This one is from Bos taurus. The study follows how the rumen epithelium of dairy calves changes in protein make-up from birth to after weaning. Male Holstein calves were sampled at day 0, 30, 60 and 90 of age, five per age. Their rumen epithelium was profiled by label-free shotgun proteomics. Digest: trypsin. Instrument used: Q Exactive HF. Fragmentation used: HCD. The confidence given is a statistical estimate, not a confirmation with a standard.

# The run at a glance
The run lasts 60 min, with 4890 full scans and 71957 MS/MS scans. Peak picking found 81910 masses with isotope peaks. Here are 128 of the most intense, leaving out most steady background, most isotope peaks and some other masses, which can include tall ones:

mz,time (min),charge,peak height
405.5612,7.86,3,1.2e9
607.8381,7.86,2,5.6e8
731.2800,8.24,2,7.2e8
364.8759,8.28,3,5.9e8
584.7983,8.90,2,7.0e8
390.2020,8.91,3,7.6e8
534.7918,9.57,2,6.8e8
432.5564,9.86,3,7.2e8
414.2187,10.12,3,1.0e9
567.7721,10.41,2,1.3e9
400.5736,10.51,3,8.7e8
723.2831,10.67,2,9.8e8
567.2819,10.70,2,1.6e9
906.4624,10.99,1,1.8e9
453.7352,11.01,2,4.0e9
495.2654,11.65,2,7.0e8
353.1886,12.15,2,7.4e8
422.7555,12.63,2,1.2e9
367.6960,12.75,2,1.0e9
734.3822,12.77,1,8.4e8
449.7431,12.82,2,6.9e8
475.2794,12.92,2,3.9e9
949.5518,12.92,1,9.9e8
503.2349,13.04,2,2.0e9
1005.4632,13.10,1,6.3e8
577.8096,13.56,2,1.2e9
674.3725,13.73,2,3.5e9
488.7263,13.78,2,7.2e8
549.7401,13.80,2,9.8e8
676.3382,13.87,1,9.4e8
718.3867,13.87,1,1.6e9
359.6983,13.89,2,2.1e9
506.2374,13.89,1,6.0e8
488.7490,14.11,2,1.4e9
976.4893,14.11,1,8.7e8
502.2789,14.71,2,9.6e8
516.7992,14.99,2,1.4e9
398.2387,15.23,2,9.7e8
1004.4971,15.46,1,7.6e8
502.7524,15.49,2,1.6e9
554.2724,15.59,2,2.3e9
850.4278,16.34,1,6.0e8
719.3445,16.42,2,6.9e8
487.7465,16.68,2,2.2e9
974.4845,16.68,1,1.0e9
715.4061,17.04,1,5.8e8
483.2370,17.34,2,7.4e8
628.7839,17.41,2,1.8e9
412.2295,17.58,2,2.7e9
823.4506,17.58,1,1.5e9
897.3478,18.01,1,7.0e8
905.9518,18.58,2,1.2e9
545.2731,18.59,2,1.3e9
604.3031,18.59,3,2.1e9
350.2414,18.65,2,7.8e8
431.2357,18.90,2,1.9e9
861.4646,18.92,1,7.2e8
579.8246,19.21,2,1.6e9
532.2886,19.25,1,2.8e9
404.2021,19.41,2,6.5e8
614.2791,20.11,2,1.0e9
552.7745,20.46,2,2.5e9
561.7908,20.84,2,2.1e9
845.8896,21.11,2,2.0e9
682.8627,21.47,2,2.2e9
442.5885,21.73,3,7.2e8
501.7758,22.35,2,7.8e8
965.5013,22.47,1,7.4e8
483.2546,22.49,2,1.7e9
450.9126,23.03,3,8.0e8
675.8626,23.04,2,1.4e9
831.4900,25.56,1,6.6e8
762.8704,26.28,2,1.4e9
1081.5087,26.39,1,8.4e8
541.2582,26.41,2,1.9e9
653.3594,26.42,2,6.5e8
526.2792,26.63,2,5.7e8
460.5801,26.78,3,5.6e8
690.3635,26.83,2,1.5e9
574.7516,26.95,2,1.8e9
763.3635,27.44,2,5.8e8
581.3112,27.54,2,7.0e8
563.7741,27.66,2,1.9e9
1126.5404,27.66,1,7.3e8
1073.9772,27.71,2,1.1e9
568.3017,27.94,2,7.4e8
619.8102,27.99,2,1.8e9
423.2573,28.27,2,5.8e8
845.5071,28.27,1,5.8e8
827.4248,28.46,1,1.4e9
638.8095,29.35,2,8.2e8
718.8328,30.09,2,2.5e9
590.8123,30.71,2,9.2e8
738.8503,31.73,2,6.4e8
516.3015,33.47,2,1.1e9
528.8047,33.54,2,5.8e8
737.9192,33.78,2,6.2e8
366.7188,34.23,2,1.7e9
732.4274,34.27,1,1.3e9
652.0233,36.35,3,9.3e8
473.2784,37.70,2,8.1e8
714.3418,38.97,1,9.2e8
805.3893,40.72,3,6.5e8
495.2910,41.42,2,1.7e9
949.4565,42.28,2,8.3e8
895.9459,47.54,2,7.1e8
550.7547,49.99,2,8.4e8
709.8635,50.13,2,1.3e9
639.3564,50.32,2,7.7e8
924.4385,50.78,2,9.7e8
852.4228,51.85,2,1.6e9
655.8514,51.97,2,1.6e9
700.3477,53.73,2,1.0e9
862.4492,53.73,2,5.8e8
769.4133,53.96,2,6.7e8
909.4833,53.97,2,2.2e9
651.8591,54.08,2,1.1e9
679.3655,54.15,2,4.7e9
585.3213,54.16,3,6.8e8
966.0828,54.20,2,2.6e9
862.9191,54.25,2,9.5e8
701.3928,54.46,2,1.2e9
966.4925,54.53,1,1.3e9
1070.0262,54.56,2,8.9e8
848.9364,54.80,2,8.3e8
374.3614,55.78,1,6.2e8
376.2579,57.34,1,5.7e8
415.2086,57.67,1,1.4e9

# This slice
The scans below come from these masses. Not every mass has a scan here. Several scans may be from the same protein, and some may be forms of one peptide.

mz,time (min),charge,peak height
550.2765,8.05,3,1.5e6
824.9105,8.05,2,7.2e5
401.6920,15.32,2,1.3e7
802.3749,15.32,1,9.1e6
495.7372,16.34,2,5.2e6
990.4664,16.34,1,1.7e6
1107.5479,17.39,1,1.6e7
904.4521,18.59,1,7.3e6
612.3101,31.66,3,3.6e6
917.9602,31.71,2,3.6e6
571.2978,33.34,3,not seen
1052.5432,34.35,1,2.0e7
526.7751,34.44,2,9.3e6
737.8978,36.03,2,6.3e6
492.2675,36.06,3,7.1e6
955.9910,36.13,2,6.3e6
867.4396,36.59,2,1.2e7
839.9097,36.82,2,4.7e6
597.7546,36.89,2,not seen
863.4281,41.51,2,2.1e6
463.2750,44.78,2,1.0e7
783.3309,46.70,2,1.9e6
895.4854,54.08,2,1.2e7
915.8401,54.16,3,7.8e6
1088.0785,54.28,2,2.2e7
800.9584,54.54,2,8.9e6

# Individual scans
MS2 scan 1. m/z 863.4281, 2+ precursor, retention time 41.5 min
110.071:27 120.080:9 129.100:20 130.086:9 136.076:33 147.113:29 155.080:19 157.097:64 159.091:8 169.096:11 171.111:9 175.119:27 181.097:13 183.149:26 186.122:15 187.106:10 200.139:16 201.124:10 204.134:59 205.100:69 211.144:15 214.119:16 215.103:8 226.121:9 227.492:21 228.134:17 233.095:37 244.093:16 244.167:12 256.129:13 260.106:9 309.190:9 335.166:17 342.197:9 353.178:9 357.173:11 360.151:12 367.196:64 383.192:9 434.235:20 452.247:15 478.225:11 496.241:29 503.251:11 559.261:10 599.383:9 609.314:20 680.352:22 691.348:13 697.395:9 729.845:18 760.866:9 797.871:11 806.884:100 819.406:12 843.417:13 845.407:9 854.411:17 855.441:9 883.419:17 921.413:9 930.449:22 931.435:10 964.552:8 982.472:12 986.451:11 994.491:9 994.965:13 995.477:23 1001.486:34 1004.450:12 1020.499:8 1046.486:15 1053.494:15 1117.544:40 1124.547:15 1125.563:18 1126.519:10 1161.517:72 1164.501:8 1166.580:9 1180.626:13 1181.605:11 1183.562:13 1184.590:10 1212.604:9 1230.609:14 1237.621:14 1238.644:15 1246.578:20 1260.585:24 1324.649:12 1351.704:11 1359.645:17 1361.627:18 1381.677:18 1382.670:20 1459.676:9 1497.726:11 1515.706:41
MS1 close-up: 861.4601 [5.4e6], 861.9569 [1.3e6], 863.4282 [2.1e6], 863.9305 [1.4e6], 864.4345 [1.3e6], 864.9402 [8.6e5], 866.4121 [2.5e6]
Peptide call: LPGPTVC[Carbamidomethyl]ASYALEYGK
How sure: 99%
Ion assignments: 806.884 y15(2+), 1161.517 y10, 367.196 y3, 204.134 y2, 1515.706 y14, 1117.544 b11, 1001.486 y9, 136.076 immonium Y, 147.113 y1, 496.241 y4, 183.149 a2, 1260.585 y11, 930.449 y8, 680.352 y6, 129.100 y1-H2O, 609.314 y5, 155.080 internal PG, 1361.627 y12, 729.845 y13(2+), 854.411 parent-H2O(2+), 1359.645 b13, 883.419 b9, 186.122 y2-H2O, 211.144 b2, 452.247 internal PGPTV, 1046.486 b10, 1230.609 b12, 256.129 internal GPT, 843.417 y7, 478.225 y4-H2O, 797.871 y15-H2O(2+), 1497.726 y14-H2O, 187.106 y2-NH3, 201.124 internal TV, 130.086 y1-NH3, 1212.604 b12-H2O, 260.106 internal VC[Carbamidomethyl], 353.178 internal PGPT

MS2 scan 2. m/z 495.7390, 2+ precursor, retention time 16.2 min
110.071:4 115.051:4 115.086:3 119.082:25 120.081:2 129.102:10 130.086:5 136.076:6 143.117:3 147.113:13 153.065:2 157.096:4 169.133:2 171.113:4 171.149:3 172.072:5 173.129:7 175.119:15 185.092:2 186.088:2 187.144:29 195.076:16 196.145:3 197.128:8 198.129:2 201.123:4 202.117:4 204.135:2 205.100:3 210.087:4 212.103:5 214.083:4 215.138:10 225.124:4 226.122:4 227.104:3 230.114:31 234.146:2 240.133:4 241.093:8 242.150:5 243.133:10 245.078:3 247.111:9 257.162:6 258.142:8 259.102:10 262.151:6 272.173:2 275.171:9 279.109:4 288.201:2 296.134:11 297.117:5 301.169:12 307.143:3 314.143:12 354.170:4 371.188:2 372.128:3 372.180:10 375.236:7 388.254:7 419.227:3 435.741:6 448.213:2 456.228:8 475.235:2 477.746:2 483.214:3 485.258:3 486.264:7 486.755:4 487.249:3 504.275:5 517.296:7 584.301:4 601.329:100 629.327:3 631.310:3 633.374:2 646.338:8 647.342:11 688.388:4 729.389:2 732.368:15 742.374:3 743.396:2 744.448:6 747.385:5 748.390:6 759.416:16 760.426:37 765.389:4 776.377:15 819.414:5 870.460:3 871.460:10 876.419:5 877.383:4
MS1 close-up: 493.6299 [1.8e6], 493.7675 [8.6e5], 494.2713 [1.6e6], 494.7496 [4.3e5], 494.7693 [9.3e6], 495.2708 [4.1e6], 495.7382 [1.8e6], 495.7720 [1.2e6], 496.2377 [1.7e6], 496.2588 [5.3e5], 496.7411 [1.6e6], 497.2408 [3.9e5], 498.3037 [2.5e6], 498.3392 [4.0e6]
Peptide call: GGGSMPESLR
How sure: 99%
Ion assignments: 601.329 y5, 175.119 y1, 732.368 y6, 301.169 y5(2+), 259.102 b4, 241.093 b4-H2O, 375.236 y3, 486.264 y4-H2O, 876.419 y8, 172.072 b3, 504.275 y4, 819.414 y7, 584.301 y5-NH3, 115.051 b2, 372.128 b5-H2O, 487.249 y4-NH3, 288.201 y2

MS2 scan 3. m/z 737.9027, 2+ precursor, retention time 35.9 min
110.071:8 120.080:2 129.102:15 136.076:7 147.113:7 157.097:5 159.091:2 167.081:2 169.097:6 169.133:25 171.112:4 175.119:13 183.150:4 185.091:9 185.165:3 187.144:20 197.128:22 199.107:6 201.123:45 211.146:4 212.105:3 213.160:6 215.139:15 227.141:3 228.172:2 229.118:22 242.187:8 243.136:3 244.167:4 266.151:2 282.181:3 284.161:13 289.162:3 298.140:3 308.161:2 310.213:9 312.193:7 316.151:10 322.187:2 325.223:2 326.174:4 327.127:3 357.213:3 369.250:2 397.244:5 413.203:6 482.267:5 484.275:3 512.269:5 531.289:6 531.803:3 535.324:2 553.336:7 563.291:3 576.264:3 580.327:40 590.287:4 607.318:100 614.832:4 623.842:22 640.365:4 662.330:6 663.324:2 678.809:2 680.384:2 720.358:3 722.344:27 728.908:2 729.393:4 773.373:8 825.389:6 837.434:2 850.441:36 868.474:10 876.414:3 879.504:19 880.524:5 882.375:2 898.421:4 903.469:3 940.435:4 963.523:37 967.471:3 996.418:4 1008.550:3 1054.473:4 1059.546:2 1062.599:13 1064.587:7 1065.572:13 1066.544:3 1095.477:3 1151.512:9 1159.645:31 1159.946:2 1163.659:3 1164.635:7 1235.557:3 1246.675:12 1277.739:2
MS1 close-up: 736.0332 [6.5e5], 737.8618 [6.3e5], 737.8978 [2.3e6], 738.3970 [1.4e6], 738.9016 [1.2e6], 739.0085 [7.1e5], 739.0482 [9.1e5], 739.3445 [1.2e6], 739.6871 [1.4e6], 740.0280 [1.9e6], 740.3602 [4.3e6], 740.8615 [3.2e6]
Peptide call: DISPVLKDPTSFR
How sure: 99%
Ion assignments: 607.318 y5, 201.123 a2, 580.327 y10(2+), 963.523 y8, 850.441 y7, 1159.645 y10, 722.344 y6, 169.133 internal PV-CO, 229.118 b2, 623.842 y11(2+), 197.128 internal PV, 284.161 internal SPV, 1062.599 y9, 175.119 y1, 1246.675 y11, 868.474 b8, 316.151 b3, 310.213 internal PVL, 185.091 internal SP, 242.187 internal LK, 553.336 internal PVLKD, 413.203 b4, 199.107 internal PT, 213.160 internal VL, 512.269 b5, 157.097 internal SP-CO, 482.267 y8(2+), 397.244 internal ISPV, 171.112 internal PT-CO, 614.832 y11-H2O(2+), 590.287 y5-NH3, 298.140 b3-H2O, 531.803 y9(2+), 484.275 a5, 357.213 internal LKD, 185.165 internal VL-CO, 322.187 y2, 680.384 y12(2+), 120.080 immonium F, 167.081 internal SP-H2O, 266.151 internal SPV-H2O

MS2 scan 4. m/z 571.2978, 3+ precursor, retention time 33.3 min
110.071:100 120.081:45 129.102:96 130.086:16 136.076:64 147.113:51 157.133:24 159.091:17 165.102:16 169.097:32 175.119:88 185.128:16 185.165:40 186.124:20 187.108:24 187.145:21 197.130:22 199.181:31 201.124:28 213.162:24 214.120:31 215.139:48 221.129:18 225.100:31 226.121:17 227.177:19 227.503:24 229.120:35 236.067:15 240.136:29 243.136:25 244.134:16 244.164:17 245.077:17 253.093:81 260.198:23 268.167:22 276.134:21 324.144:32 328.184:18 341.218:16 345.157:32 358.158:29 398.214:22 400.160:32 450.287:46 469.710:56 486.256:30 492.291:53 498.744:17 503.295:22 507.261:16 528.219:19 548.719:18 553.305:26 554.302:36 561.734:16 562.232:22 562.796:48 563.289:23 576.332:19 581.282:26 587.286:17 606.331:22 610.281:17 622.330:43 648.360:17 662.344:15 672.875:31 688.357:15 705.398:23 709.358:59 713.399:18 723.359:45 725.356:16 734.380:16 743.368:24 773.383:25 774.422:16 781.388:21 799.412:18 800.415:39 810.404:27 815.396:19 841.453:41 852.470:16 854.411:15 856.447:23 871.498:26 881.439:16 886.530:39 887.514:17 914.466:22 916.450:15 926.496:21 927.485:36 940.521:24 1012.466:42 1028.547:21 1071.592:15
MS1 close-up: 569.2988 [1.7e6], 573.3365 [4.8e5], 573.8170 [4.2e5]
Peptide call: DHFQLGTLSHTLNTK
How sure: 99%
Ion assignments: 110.071 immonium H, 129.102 y1-H2O, 253.093 b2, 147.113 y1, 120.081 immonium F, 800.415 y7, 400.160 b3, 225.100 a2, 576.332 y5, 528.219 b4, 713.399 y6, 648.360 y12-NH3(2+), 130.086 y1-NH3, 1071.592 y10

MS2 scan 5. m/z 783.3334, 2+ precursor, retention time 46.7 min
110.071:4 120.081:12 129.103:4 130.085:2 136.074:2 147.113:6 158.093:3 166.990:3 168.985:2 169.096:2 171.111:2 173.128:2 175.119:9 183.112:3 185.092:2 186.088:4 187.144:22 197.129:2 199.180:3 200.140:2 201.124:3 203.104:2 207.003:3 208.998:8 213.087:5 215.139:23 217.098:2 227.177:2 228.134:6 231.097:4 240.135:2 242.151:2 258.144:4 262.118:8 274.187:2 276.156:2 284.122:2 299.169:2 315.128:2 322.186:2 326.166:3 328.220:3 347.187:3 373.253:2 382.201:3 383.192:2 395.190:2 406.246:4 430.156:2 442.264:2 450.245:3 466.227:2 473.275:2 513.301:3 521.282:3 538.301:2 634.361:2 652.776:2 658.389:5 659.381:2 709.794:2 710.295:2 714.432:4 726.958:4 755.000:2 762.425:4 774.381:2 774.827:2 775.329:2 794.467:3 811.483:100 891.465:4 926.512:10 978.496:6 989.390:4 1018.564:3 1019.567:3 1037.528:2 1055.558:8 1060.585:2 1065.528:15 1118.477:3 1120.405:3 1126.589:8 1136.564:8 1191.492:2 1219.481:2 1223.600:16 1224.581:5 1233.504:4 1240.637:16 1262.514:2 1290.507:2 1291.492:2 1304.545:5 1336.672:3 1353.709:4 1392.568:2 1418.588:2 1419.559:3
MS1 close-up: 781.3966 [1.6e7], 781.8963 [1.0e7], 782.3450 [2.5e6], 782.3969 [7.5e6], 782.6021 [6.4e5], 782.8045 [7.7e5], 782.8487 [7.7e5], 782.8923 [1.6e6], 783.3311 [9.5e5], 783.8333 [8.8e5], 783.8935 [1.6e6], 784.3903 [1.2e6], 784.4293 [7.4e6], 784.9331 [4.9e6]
Peptide call: FNADEFENMVAEK with a sodium ion in place of a proton (+21.982 Da); the site is not settled
How sure: 40%
Ion assignments: 120.081 immonium F, 262.118 b2, 147.113 y1, 1304.545 y11, 1233.504 y10, 258.144 y2-H2O, 129.103 y1-H2O, 1118.477 y9, 1419.559 b12, 347.187 y3, 1120.405 b9, 130.085 y1-NH3, 1262.514 a11, 276.156 y2, 1290.507 b11, 775.329 parent-NH3(2+) M+1, 1219.481 b10, 774.827 parent-NH3(2+), 710.295 y12(2+) M+1, 709.794 y12(2+), 652.776 y11(2+), 1418.588 y12

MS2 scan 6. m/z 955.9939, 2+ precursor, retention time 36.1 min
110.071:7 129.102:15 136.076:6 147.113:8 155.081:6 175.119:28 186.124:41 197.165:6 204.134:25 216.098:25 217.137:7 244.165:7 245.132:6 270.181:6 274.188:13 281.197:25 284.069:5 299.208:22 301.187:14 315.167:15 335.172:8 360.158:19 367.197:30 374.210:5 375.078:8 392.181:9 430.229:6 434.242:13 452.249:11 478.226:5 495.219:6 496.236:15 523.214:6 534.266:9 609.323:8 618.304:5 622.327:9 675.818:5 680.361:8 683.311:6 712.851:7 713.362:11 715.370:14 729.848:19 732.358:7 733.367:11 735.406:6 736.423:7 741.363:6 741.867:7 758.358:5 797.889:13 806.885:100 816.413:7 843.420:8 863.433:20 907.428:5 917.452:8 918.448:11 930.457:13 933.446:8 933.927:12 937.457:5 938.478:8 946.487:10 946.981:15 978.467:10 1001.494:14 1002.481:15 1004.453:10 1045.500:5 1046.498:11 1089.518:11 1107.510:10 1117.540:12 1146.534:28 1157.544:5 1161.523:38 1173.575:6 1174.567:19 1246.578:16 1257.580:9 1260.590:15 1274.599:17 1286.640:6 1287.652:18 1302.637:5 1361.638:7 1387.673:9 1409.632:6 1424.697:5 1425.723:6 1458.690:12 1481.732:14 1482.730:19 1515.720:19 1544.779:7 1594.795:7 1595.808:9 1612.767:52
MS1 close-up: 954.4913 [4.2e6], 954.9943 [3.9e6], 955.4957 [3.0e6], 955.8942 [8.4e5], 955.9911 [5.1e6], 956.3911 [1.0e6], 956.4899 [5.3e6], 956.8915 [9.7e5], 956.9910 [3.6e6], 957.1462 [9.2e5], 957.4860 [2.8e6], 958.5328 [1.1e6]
Compared with scan 1, this peptide measures about 185.13 Da heavier. Recurring here: that scan's y8, y9, y10, y11, y12, y13(2+), y14 and y15(2+). Moved by the same mass: that scan's b13 to 1544.779 (b15 here).
Peptide call: GKLPGPTVC[Carbamidomethyl]ASYALEYGK
How sure: 99%
Ion assignments: 806.885 y15(2+), 1612.767 y15, 186.124 b2, 1161.523 y10, 367.197 y3, 204.134 y2, 281.197 b3-H2O, 299.208 b3, 863.433 y16(2+), 729.848 y13(2+), 1515.720 y14, 129.102 y1-H2O, 946.981 parent-H2O(2+), 496.236 y4, 1260.590 y11, 1001.494 y9, 930.457 y8, 797.889 y15-H2O(2+), 1458.690 y13, 452.249 internal PGPTV, 680.361 y6, 609.323 y5, 147.113 y1, 843.420 y7, 1544.779 b15, 1361.638 y12, 136.076 immonium Y, 155.081 internal PG, 478.226 y4-H2O, 758.358 y14(2+), 1302.637 b13
Further peaks fit a co-eluting peptide: MLDYLQGSGETPQTDVR (2+, m/z 955.45): 175.119 y1, 245.132 b2, 274.188 y2, 360.158 b3, 715.370 y6, 1002.481 y9, 1089.518 y10, 1146.534 y11, 1274.599 y12, 1387.673 y13

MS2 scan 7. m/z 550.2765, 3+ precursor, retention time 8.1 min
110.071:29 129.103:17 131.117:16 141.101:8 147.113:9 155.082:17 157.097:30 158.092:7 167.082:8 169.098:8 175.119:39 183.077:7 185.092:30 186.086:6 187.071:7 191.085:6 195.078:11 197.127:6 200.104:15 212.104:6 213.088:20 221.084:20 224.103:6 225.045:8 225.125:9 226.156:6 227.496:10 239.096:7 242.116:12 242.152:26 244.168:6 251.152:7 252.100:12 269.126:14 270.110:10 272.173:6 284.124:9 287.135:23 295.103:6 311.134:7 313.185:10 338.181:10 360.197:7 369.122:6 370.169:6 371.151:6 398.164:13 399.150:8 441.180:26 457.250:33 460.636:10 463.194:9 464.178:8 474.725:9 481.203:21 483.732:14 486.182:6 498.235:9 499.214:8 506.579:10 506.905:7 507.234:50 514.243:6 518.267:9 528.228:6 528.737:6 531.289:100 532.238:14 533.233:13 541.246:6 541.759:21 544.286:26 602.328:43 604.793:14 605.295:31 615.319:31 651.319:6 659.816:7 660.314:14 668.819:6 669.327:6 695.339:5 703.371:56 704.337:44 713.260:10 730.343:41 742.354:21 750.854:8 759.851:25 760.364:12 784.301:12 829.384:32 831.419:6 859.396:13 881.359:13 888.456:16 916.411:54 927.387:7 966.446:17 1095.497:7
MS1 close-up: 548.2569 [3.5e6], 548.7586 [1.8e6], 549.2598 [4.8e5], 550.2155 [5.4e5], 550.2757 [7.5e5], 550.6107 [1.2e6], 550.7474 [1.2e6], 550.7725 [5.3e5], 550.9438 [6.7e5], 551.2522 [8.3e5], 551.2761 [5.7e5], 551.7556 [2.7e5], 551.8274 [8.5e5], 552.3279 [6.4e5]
Peptide call: LQAQLEHSHSSQQR
How sure: 99%
Ion assignments: 704.337 y12(2+), 175.119 y1, 829.384 y7, 605.295 y5, 110.071 immonium H, 242.152 b2, 759.851 y13-NH3(2+), 742.354 y6, 966.446 y8, 483.732 y8(2+), 604.793 y10(2+), 660.314 y11-NH3(2+), 313.185 b3, 518.267 y4, 225.125 b2-NH3, 474.725 y8-H2O(2+), 1095.497 y9, 158.092 y1-NH3, 659.816 y11-H2O(2+), 514.243 b9-NH3(2+), 668.819 y11(2+), 695.339 y12-H2O(2+)

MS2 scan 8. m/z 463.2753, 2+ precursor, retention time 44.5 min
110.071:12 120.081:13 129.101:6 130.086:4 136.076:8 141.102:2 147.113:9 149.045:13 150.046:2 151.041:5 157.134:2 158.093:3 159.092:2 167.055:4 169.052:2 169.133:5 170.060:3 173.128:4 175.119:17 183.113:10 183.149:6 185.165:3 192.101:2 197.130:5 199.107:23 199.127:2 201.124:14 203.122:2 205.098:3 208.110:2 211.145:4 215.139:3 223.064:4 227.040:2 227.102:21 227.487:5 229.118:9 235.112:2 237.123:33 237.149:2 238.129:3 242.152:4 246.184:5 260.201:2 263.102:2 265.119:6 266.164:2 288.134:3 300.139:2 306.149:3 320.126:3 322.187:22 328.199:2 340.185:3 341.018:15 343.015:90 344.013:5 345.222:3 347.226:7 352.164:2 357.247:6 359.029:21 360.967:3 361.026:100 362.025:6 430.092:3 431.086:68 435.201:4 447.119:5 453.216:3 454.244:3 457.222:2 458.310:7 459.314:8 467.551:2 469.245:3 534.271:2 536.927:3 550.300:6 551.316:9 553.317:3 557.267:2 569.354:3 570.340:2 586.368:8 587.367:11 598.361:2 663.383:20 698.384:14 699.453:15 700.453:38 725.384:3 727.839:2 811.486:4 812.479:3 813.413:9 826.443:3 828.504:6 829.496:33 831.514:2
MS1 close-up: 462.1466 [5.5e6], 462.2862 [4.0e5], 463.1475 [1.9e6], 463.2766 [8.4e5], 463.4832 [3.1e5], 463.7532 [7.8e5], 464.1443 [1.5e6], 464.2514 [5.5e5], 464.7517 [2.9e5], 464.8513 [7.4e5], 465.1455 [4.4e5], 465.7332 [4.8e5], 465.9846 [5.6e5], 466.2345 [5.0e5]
Peptide call: PELQLVAR
How sure: 85%
Ion assignments: 199.107 a2, 227.102 b2, 663.383 b6-NH3, 175.119 y1, 699.453 y6, 586.368 y5, 458.310 y4, 828.504 y7, 158.093 y1-NH3, 340.185 b3, 345.222 y3, 328.199 y3-NH3

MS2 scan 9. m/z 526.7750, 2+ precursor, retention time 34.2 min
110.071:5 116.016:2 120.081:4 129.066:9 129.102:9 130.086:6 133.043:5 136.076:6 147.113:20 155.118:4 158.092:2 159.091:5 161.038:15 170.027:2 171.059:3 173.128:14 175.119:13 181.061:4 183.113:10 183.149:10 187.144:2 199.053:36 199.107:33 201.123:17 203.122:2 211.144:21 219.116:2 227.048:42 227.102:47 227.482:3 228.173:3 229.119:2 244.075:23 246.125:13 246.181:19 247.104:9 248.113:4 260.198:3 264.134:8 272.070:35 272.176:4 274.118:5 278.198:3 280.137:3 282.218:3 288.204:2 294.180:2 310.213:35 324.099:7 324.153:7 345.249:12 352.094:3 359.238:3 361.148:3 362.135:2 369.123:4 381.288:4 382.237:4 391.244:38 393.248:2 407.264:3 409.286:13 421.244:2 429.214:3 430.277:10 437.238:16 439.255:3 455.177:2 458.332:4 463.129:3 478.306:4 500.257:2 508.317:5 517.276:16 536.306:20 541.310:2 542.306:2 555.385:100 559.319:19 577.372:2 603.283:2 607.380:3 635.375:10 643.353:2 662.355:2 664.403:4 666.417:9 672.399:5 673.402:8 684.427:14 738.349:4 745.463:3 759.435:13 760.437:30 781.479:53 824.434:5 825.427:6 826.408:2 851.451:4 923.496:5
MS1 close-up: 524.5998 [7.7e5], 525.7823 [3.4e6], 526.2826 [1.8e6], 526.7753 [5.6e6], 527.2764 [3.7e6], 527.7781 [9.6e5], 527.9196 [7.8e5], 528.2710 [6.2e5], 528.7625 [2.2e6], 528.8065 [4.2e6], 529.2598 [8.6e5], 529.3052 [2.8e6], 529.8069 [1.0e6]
Peptide call: EVC[Carbamidomethyl]SVAFLK
How sure: 90%
Ion assignments: 147.113 y1, 201.123 a2, 129.102 y1-H2O, 130.086 y1-NH3, 824.434 y7, 923.496 y8, 133.043 immonium C(cam), 664.403 y6, 478.306 y4, 120.081 immonium F, 260.198 y2, 407.264 y3, 577.372 y5, 229.119 b2
Further peaks fit a co-eluting peptide: QYSIEAALR (2+, m/z 525.78): 175.119 y1, 288.204 y2, 359.238 y3, 430.277 y4, 559.319 y5, 759.435 y7

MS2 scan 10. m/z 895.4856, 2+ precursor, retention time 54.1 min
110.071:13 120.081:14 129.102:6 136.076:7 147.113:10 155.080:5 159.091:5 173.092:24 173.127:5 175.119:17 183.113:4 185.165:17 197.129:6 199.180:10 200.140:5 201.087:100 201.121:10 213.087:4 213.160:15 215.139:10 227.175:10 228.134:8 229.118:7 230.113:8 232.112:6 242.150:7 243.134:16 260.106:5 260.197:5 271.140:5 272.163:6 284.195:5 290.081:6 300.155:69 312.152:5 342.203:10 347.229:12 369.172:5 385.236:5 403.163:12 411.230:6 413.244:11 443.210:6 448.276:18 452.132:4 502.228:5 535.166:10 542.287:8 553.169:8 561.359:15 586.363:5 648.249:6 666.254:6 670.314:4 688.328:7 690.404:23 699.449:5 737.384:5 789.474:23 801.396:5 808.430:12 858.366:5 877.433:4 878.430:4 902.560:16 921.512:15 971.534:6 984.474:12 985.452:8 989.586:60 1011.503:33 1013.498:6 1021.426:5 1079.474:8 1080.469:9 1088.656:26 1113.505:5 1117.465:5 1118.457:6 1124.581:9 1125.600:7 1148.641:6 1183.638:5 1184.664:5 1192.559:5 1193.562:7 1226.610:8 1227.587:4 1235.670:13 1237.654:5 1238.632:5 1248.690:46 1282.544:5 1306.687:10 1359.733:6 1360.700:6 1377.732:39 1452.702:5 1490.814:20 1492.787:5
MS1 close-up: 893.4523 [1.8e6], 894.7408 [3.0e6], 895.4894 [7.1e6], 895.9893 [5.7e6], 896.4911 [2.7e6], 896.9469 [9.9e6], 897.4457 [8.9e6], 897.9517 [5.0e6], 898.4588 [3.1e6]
Peptide call: AEVLEC[Carbamidomethyl]VSLVELTSLK
How sure: 99%
Ion assignments: 201.087 b2, 300.155 b3, 989.586 y9, 1248.690 y11, 1377.732 y12, 1088.656 y10, 173.092 a2, 690.404 y6, 789.474 y7, 1490.814 y13, 448.276 y4, 185.165 internal VL-CO, 243.134 internal LE, 902.560 y8, 213.160 internal VL, 561.359 y5, 347.229 y3, 403.163 internal LEC[Carbamidomethyl], 413.244 b4, 342.203 internal EVL, 147.113 y1, 215.139 internal LT, 542.287 b5, 229.118 internal EV, 129.102 y1-H2O, 1359.733 y12-H2O, 197.129 internal LT-H2O, 1360.700 y12-NH3, 290.081 internal EC[Carbamidomethyl], 232.112 internal C[Carbamidomethyl]V-CO, 272.163 a3, 260.106 internal C[Carbamidomethyl]V, 260.197 y2

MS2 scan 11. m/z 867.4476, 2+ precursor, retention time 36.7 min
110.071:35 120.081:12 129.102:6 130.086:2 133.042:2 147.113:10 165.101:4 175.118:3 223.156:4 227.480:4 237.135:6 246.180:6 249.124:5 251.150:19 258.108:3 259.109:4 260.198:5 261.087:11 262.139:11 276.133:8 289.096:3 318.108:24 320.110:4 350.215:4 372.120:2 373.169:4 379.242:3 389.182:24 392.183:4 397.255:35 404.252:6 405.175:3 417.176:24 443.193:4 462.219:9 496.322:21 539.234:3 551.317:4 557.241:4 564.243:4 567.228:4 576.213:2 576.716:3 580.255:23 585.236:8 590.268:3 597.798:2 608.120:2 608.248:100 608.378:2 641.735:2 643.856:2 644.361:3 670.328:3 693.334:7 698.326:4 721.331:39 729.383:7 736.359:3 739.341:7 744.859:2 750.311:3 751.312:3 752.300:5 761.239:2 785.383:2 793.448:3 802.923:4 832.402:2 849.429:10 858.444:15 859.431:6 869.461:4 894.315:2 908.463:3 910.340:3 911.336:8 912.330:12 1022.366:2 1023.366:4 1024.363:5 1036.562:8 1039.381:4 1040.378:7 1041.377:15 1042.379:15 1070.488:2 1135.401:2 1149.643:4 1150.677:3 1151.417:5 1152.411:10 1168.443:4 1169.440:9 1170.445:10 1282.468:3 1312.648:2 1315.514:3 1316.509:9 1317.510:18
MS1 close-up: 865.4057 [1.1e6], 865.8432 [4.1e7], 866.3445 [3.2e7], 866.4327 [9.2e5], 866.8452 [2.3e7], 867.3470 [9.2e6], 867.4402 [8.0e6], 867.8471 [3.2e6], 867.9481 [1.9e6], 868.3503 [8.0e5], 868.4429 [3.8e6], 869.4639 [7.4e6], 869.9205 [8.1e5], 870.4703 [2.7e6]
Peptide call: EFGGGHIKDELFGTVK
How sure: 99%
Ion assignments: 110.071 immonium H, 858.444 parent-H2O(2+), 120.081 immonium F, 147.113 y1, 462.219 b9-H2O(2+), 1036.562 y9, 585.236 b6, 729.383 y14(2+), 129.102 y1-H2O, 246.180 y2, 404.252 y4, 249.124 a2, 1149.643 y10, 259.109 b2-H2O, 567.228 b6-H2O, 802.923 y15(2+), 373.169 internal KDE, 698.326 b7, 551.317 y5, 557.241 a6, 908.463 y8, 379.242 internal HIK, 736.359 b14-NH3(2+), 670.328 a7, 793.448 y7, 644.361 y11(2+) M+1, 130.086 y1-NH3, 1070.488 b10, 643.856 y11(2+), 744.859 b14(2+), 785.383 b15-H2O(2+), 1312.648 b12-H2O

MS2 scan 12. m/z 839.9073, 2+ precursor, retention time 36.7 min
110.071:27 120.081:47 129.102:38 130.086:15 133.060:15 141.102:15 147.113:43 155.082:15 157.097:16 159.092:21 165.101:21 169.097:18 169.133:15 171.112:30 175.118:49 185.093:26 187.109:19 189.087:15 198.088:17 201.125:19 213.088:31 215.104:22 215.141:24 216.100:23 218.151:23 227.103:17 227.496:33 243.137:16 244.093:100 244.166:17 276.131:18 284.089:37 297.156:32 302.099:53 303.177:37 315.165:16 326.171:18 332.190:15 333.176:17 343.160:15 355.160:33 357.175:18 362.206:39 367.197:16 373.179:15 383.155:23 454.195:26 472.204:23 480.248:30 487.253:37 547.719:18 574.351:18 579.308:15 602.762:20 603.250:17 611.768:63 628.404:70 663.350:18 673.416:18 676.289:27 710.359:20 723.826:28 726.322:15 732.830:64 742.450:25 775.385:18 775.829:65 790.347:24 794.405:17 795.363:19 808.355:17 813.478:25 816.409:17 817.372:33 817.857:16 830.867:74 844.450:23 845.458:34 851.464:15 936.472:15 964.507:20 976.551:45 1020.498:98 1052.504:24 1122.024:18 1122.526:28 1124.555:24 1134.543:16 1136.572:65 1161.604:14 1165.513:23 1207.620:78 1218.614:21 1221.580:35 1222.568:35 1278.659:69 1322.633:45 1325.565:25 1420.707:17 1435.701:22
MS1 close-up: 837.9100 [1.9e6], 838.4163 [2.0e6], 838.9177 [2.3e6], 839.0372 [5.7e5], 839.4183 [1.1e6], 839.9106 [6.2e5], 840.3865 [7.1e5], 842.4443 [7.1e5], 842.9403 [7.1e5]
Peptide call: EGDVAAC[Carbamidomethyl]YANPSLALK
How sure: 98%
Ion assignments: 1207.620 y11, 628.404 y6, 1278.659 y12, 1136.572 y10, 302.099 b3, 976.551 y9, 147.113 y1, 129.102 y1-H2O, 284.089 b3-H2O, 454.195 b5-H2O, 742.450 y7, 813.478 y8, 383.155 b4-H2O, 472.204 b5, 775.385 y15(2+), 357.175 internal DVAA, 343.160 internal GDVA, 130.086 y1-NH3

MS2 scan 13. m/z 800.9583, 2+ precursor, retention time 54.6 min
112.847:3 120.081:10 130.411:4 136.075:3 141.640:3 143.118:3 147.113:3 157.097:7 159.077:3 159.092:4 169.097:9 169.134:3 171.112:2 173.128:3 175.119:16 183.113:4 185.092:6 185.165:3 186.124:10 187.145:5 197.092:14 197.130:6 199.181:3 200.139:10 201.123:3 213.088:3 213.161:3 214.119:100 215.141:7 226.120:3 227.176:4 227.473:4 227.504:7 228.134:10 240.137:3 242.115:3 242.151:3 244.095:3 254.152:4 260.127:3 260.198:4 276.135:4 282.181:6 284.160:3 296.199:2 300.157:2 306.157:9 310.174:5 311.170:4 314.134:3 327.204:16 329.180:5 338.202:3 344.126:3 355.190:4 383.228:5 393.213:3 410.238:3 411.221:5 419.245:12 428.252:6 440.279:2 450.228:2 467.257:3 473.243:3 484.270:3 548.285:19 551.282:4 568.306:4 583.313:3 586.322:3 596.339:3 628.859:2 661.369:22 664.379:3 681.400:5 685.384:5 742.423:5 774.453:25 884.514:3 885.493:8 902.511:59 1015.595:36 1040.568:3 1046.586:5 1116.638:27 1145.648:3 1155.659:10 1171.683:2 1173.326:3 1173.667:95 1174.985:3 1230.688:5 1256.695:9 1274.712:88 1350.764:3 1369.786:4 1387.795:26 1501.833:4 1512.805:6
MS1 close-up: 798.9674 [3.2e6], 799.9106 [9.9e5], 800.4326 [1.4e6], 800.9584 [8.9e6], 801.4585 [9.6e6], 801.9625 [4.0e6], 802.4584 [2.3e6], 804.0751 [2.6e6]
Peptide call: VNLTGTIQLLEIMR
How sure: 99%
Ion assignments: 214.119 b2, 1173.667 y10, 1274.712 y11, 902.511 y7, 1015.595 y8, 1116.638 y9, 1387.795 y12, 774.453 y6, 661.369 y5, 548.285 y4, 327.204 b3, 175.119 y1, 197.092 b2-NH3, 419.245 y3, 186.124 a2, 228.134 internal NL, 1155.659 y10-H2O, 200.139 internal NL-CO, 306.157 y2, 1256.695 y11-H2O, 885.493 y7-NH3, 428.252 b4, 411.221 b4-NH3, 681.400 b7-H2O, 329.180 internal NLT, 742.423 y13-H2O(2+), 310.174 b3-NH3, 227.176 internal LL, 568.306 b6-H2O, 1369.786 y12-H2O, 1501.833 y13, 311.170 internal NLT-H2O, 242.151 internal IQ, 199.181 internal LL-CO, 410.238 b4-H2O, 586.322 b6, 159.077 internal TG, 467.257 b5-H2O, 628.859 y11-H2O(2+)

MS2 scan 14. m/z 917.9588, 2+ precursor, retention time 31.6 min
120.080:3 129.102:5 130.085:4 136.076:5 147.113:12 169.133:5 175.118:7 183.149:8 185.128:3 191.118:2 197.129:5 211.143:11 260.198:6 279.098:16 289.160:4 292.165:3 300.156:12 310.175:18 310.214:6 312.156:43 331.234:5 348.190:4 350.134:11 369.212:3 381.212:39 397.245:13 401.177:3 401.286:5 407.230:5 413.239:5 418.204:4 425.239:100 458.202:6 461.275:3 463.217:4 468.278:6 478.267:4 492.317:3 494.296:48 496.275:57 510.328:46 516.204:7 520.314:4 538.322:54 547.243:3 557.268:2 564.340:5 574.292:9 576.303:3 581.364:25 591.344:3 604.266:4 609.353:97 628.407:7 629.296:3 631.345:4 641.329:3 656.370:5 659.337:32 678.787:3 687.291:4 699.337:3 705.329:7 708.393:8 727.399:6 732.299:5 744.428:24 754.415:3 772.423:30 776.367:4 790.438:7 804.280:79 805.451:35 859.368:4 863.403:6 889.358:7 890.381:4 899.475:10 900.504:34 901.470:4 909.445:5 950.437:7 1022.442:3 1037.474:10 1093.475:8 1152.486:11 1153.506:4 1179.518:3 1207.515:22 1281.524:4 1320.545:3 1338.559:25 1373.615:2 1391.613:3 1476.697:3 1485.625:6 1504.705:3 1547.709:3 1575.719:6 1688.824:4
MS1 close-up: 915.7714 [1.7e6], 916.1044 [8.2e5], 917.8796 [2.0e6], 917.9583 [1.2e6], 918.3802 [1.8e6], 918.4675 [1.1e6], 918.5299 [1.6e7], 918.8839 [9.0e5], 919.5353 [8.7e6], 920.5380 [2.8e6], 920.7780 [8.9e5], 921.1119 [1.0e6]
Against scan 12, this peptide measures about 156.10 Da heavier. Recurring here: scan 12's y1 and y6. Shifted by that mass: scan 12's b3 to 458.202 (b4 here).
Peptide call: REGDVAAC[Carbamidomethyl]YANPSLALK
How sure: 90%
Ion assignments: 1207.515 b11, 147.113 y1, 1093.475 b10, 628.407 y6, 458.202 b4, 1575.719 b15, 260.198 y2, 129.102 y1-H2O, 136.076 immonium Y, 331.234 y3, 909.445 parent-NH3(2+), 1688.824 b16, 604.266 b11(2+), 859.368 b8, 687.291 b13-H2O(2+), 130.085 y1-NH3, 1504.705 b14, 1476.697 a14, 1022.442 b9, 1179.518 a11, 547.243 b10(2+), 699.337 b7, 1391.613 b13, 1373.615 b13-H2O, 557.268 b5
Further peaks fit a co-eluting peptide: YDAFGEDSSSAMGVENR (2+, m/z 917.88): 175.118 y1, 279.098 b2, 350.134 b3, 418.204 y3, 863.403 y8, 950.437 y9, 1037.474 y10, 1338.559 y13, 1485.625 y14

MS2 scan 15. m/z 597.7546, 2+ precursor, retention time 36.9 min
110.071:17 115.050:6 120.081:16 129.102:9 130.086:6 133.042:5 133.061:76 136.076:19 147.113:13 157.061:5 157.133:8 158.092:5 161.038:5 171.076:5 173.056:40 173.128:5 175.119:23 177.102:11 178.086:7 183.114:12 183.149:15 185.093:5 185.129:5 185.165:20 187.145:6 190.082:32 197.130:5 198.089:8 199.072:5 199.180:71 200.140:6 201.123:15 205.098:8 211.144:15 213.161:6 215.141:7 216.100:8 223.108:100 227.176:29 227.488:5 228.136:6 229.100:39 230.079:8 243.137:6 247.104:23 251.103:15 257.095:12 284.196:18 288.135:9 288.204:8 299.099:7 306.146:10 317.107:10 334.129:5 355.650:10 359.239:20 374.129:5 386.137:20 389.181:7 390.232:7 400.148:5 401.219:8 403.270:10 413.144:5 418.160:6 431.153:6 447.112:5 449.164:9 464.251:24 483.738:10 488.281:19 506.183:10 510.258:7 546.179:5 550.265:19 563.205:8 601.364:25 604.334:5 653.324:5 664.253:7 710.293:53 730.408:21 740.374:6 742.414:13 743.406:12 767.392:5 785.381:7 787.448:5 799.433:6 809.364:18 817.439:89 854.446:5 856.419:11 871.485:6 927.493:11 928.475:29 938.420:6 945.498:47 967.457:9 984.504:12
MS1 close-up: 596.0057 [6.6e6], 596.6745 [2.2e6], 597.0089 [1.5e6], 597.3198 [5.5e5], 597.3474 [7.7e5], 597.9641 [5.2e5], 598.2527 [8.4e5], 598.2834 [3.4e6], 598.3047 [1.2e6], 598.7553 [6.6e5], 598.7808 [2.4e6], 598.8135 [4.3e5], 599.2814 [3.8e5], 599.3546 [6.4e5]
Peptide call: C[Pyro-carbamidomethyl]IEVC[Carbamidomethyl]C[Carbamidomethyl]GSVK
How sure: 40%
Ion assignments: 710.293 y6, 229.100 a2, 386.137 b3, 550.265 y5, 809.364 y7, 147.113 y1, 257.095 b2, 355.650 y6(2+), 129.102 y1-H2O, 390.232 y4, 130.086 y1-NH3, 133.042 immonium C(cam)

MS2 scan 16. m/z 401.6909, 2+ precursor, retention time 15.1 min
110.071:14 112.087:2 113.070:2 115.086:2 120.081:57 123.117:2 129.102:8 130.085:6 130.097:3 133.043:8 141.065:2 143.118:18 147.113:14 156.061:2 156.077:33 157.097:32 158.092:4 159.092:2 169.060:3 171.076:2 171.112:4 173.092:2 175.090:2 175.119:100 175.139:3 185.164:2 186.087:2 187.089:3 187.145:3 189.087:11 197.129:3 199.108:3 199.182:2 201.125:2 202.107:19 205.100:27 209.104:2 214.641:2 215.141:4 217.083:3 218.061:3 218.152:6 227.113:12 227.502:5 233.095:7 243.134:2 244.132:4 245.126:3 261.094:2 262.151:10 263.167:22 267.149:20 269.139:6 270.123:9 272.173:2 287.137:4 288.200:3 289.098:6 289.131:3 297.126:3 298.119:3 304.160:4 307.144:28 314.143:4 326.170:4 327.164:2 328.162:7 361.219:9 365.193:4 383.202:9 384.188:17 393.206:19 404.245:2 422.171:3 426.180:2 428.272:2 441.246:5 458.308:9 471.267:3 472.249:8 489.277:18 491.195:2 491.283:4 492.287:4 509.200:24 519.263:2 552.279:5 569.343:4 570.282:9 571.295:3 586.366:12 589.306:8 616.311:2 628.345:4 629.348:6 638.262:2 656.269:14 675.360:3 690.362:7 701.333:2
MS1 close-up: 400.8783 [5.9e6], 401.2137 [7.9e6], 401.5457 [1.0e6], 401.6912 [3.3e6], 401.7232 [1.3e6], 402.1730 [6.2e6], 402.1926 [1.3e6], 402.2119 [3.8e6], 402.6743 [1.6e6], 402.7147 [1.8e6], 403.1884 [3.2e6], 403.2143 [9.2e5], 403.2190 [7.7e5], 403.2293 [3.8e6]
Peptide call: TMELTAH
How sure: 90%
Ion assignments: 156.077 y1, 205.100 a2, 110.071 immonium H, 227.113 y2, 570.282 y5, 328.162 y3, 233.095 b2, 441.246 y4, 552.279 y5-H2O, 701.333 y6, 209.104 y2-H2O

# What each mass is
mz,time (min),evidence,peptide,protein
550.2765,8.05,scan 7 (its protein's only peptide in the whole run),LQAQLEHSHSSQQR,GOLGA3 (rests on one peptide)
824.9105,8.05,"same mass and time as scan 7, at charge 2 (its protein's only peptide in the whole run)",LQAQLEHSHSSQQR,GOLGA3 (rests on one peptide)
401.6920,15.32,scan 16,TMELTAH,AQP5
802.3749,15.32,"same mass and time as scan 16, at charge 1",TMELTAH,AQP5
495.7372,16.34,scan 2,GGGSMPESLR,GALE
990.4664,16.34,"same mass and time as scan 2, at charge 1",GGGSMPESLR,GALE
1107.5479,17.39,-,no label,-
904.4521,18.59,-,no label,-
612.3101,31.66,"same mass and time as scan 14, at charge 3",REGDVAAC[Carbamidomethyl]YANPSLALK,GALE
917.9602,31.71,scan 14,REGDVAAC[Carbamidomethyl]YANPSLALK,GALE
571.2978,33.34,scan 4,DHFQLGTLSHTLNTK,AP3B1
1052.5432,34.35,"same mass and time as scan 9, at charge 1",EVC[Carbamidomethyl]SVAFLK,AQP5
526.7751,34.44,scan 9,EVC[Carbamidomethyl]SVAFLK,AQP5
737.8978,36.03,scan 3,DISPVLKDPTSFR,APRT
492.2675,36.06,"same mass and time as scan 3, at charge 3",DISPVLKDPTSFR,APRT
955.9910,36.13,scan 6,GKLPGPTVC[Carbamidomethyl]ASYALEYGK,APRT
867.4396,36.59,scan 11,EFGGGHIKDELFGTVK,TWF2
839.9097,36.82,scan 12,EGDVAAC[Carbamidomethyl]YANPSLALK,GALE
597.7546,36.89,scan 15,C[Pyro-carbamidomethyl]IEVC[Carbamidomethyl]C[Carbamidomethyl]GSVK (only a guess),"ATP1A1, if the peptide is right"
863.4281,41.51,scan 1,LPGPTVC[Carbamidomethyl]ASYALEYGK,APRT
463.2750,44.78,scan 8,PELQLVAR,APRT
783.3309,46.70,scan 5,"FNADEFENMVAEK plus a sodium ion in place of a proton (+21.982 Da), site not determined (only a guess)","RPL10, if the peptide is right"
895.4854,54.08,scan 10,AEVLEC[Carbamidomethyl]VSLVELTSLK,APRT
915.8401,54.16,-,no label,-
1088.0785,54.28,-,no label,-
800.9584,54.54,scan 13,VNLTGTIQLLEIMR,GALE

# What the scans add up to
- Scans 1, 3, 6, 8 and 10: 5 peptides of Adenine phosphoribosyltransferase (APRT, Q56JW4). These scans cover residues 4-11, 28-40, 90-107 and 148-163 of its 180 residues.
- Scans 2, 12, 13 and 14: 4 peptides of UDP-glucose 4-epimerase (GALE, Q3T105). These scans cover residues 41-50, 107-120 and 300-316 of its 348 residues.
- Scans 9 and 16: 2 peptides of Aquaporin-5 (AQP5, F1N5Z0). These scans cover residues 128-136 and 383-389 of its 389 residues.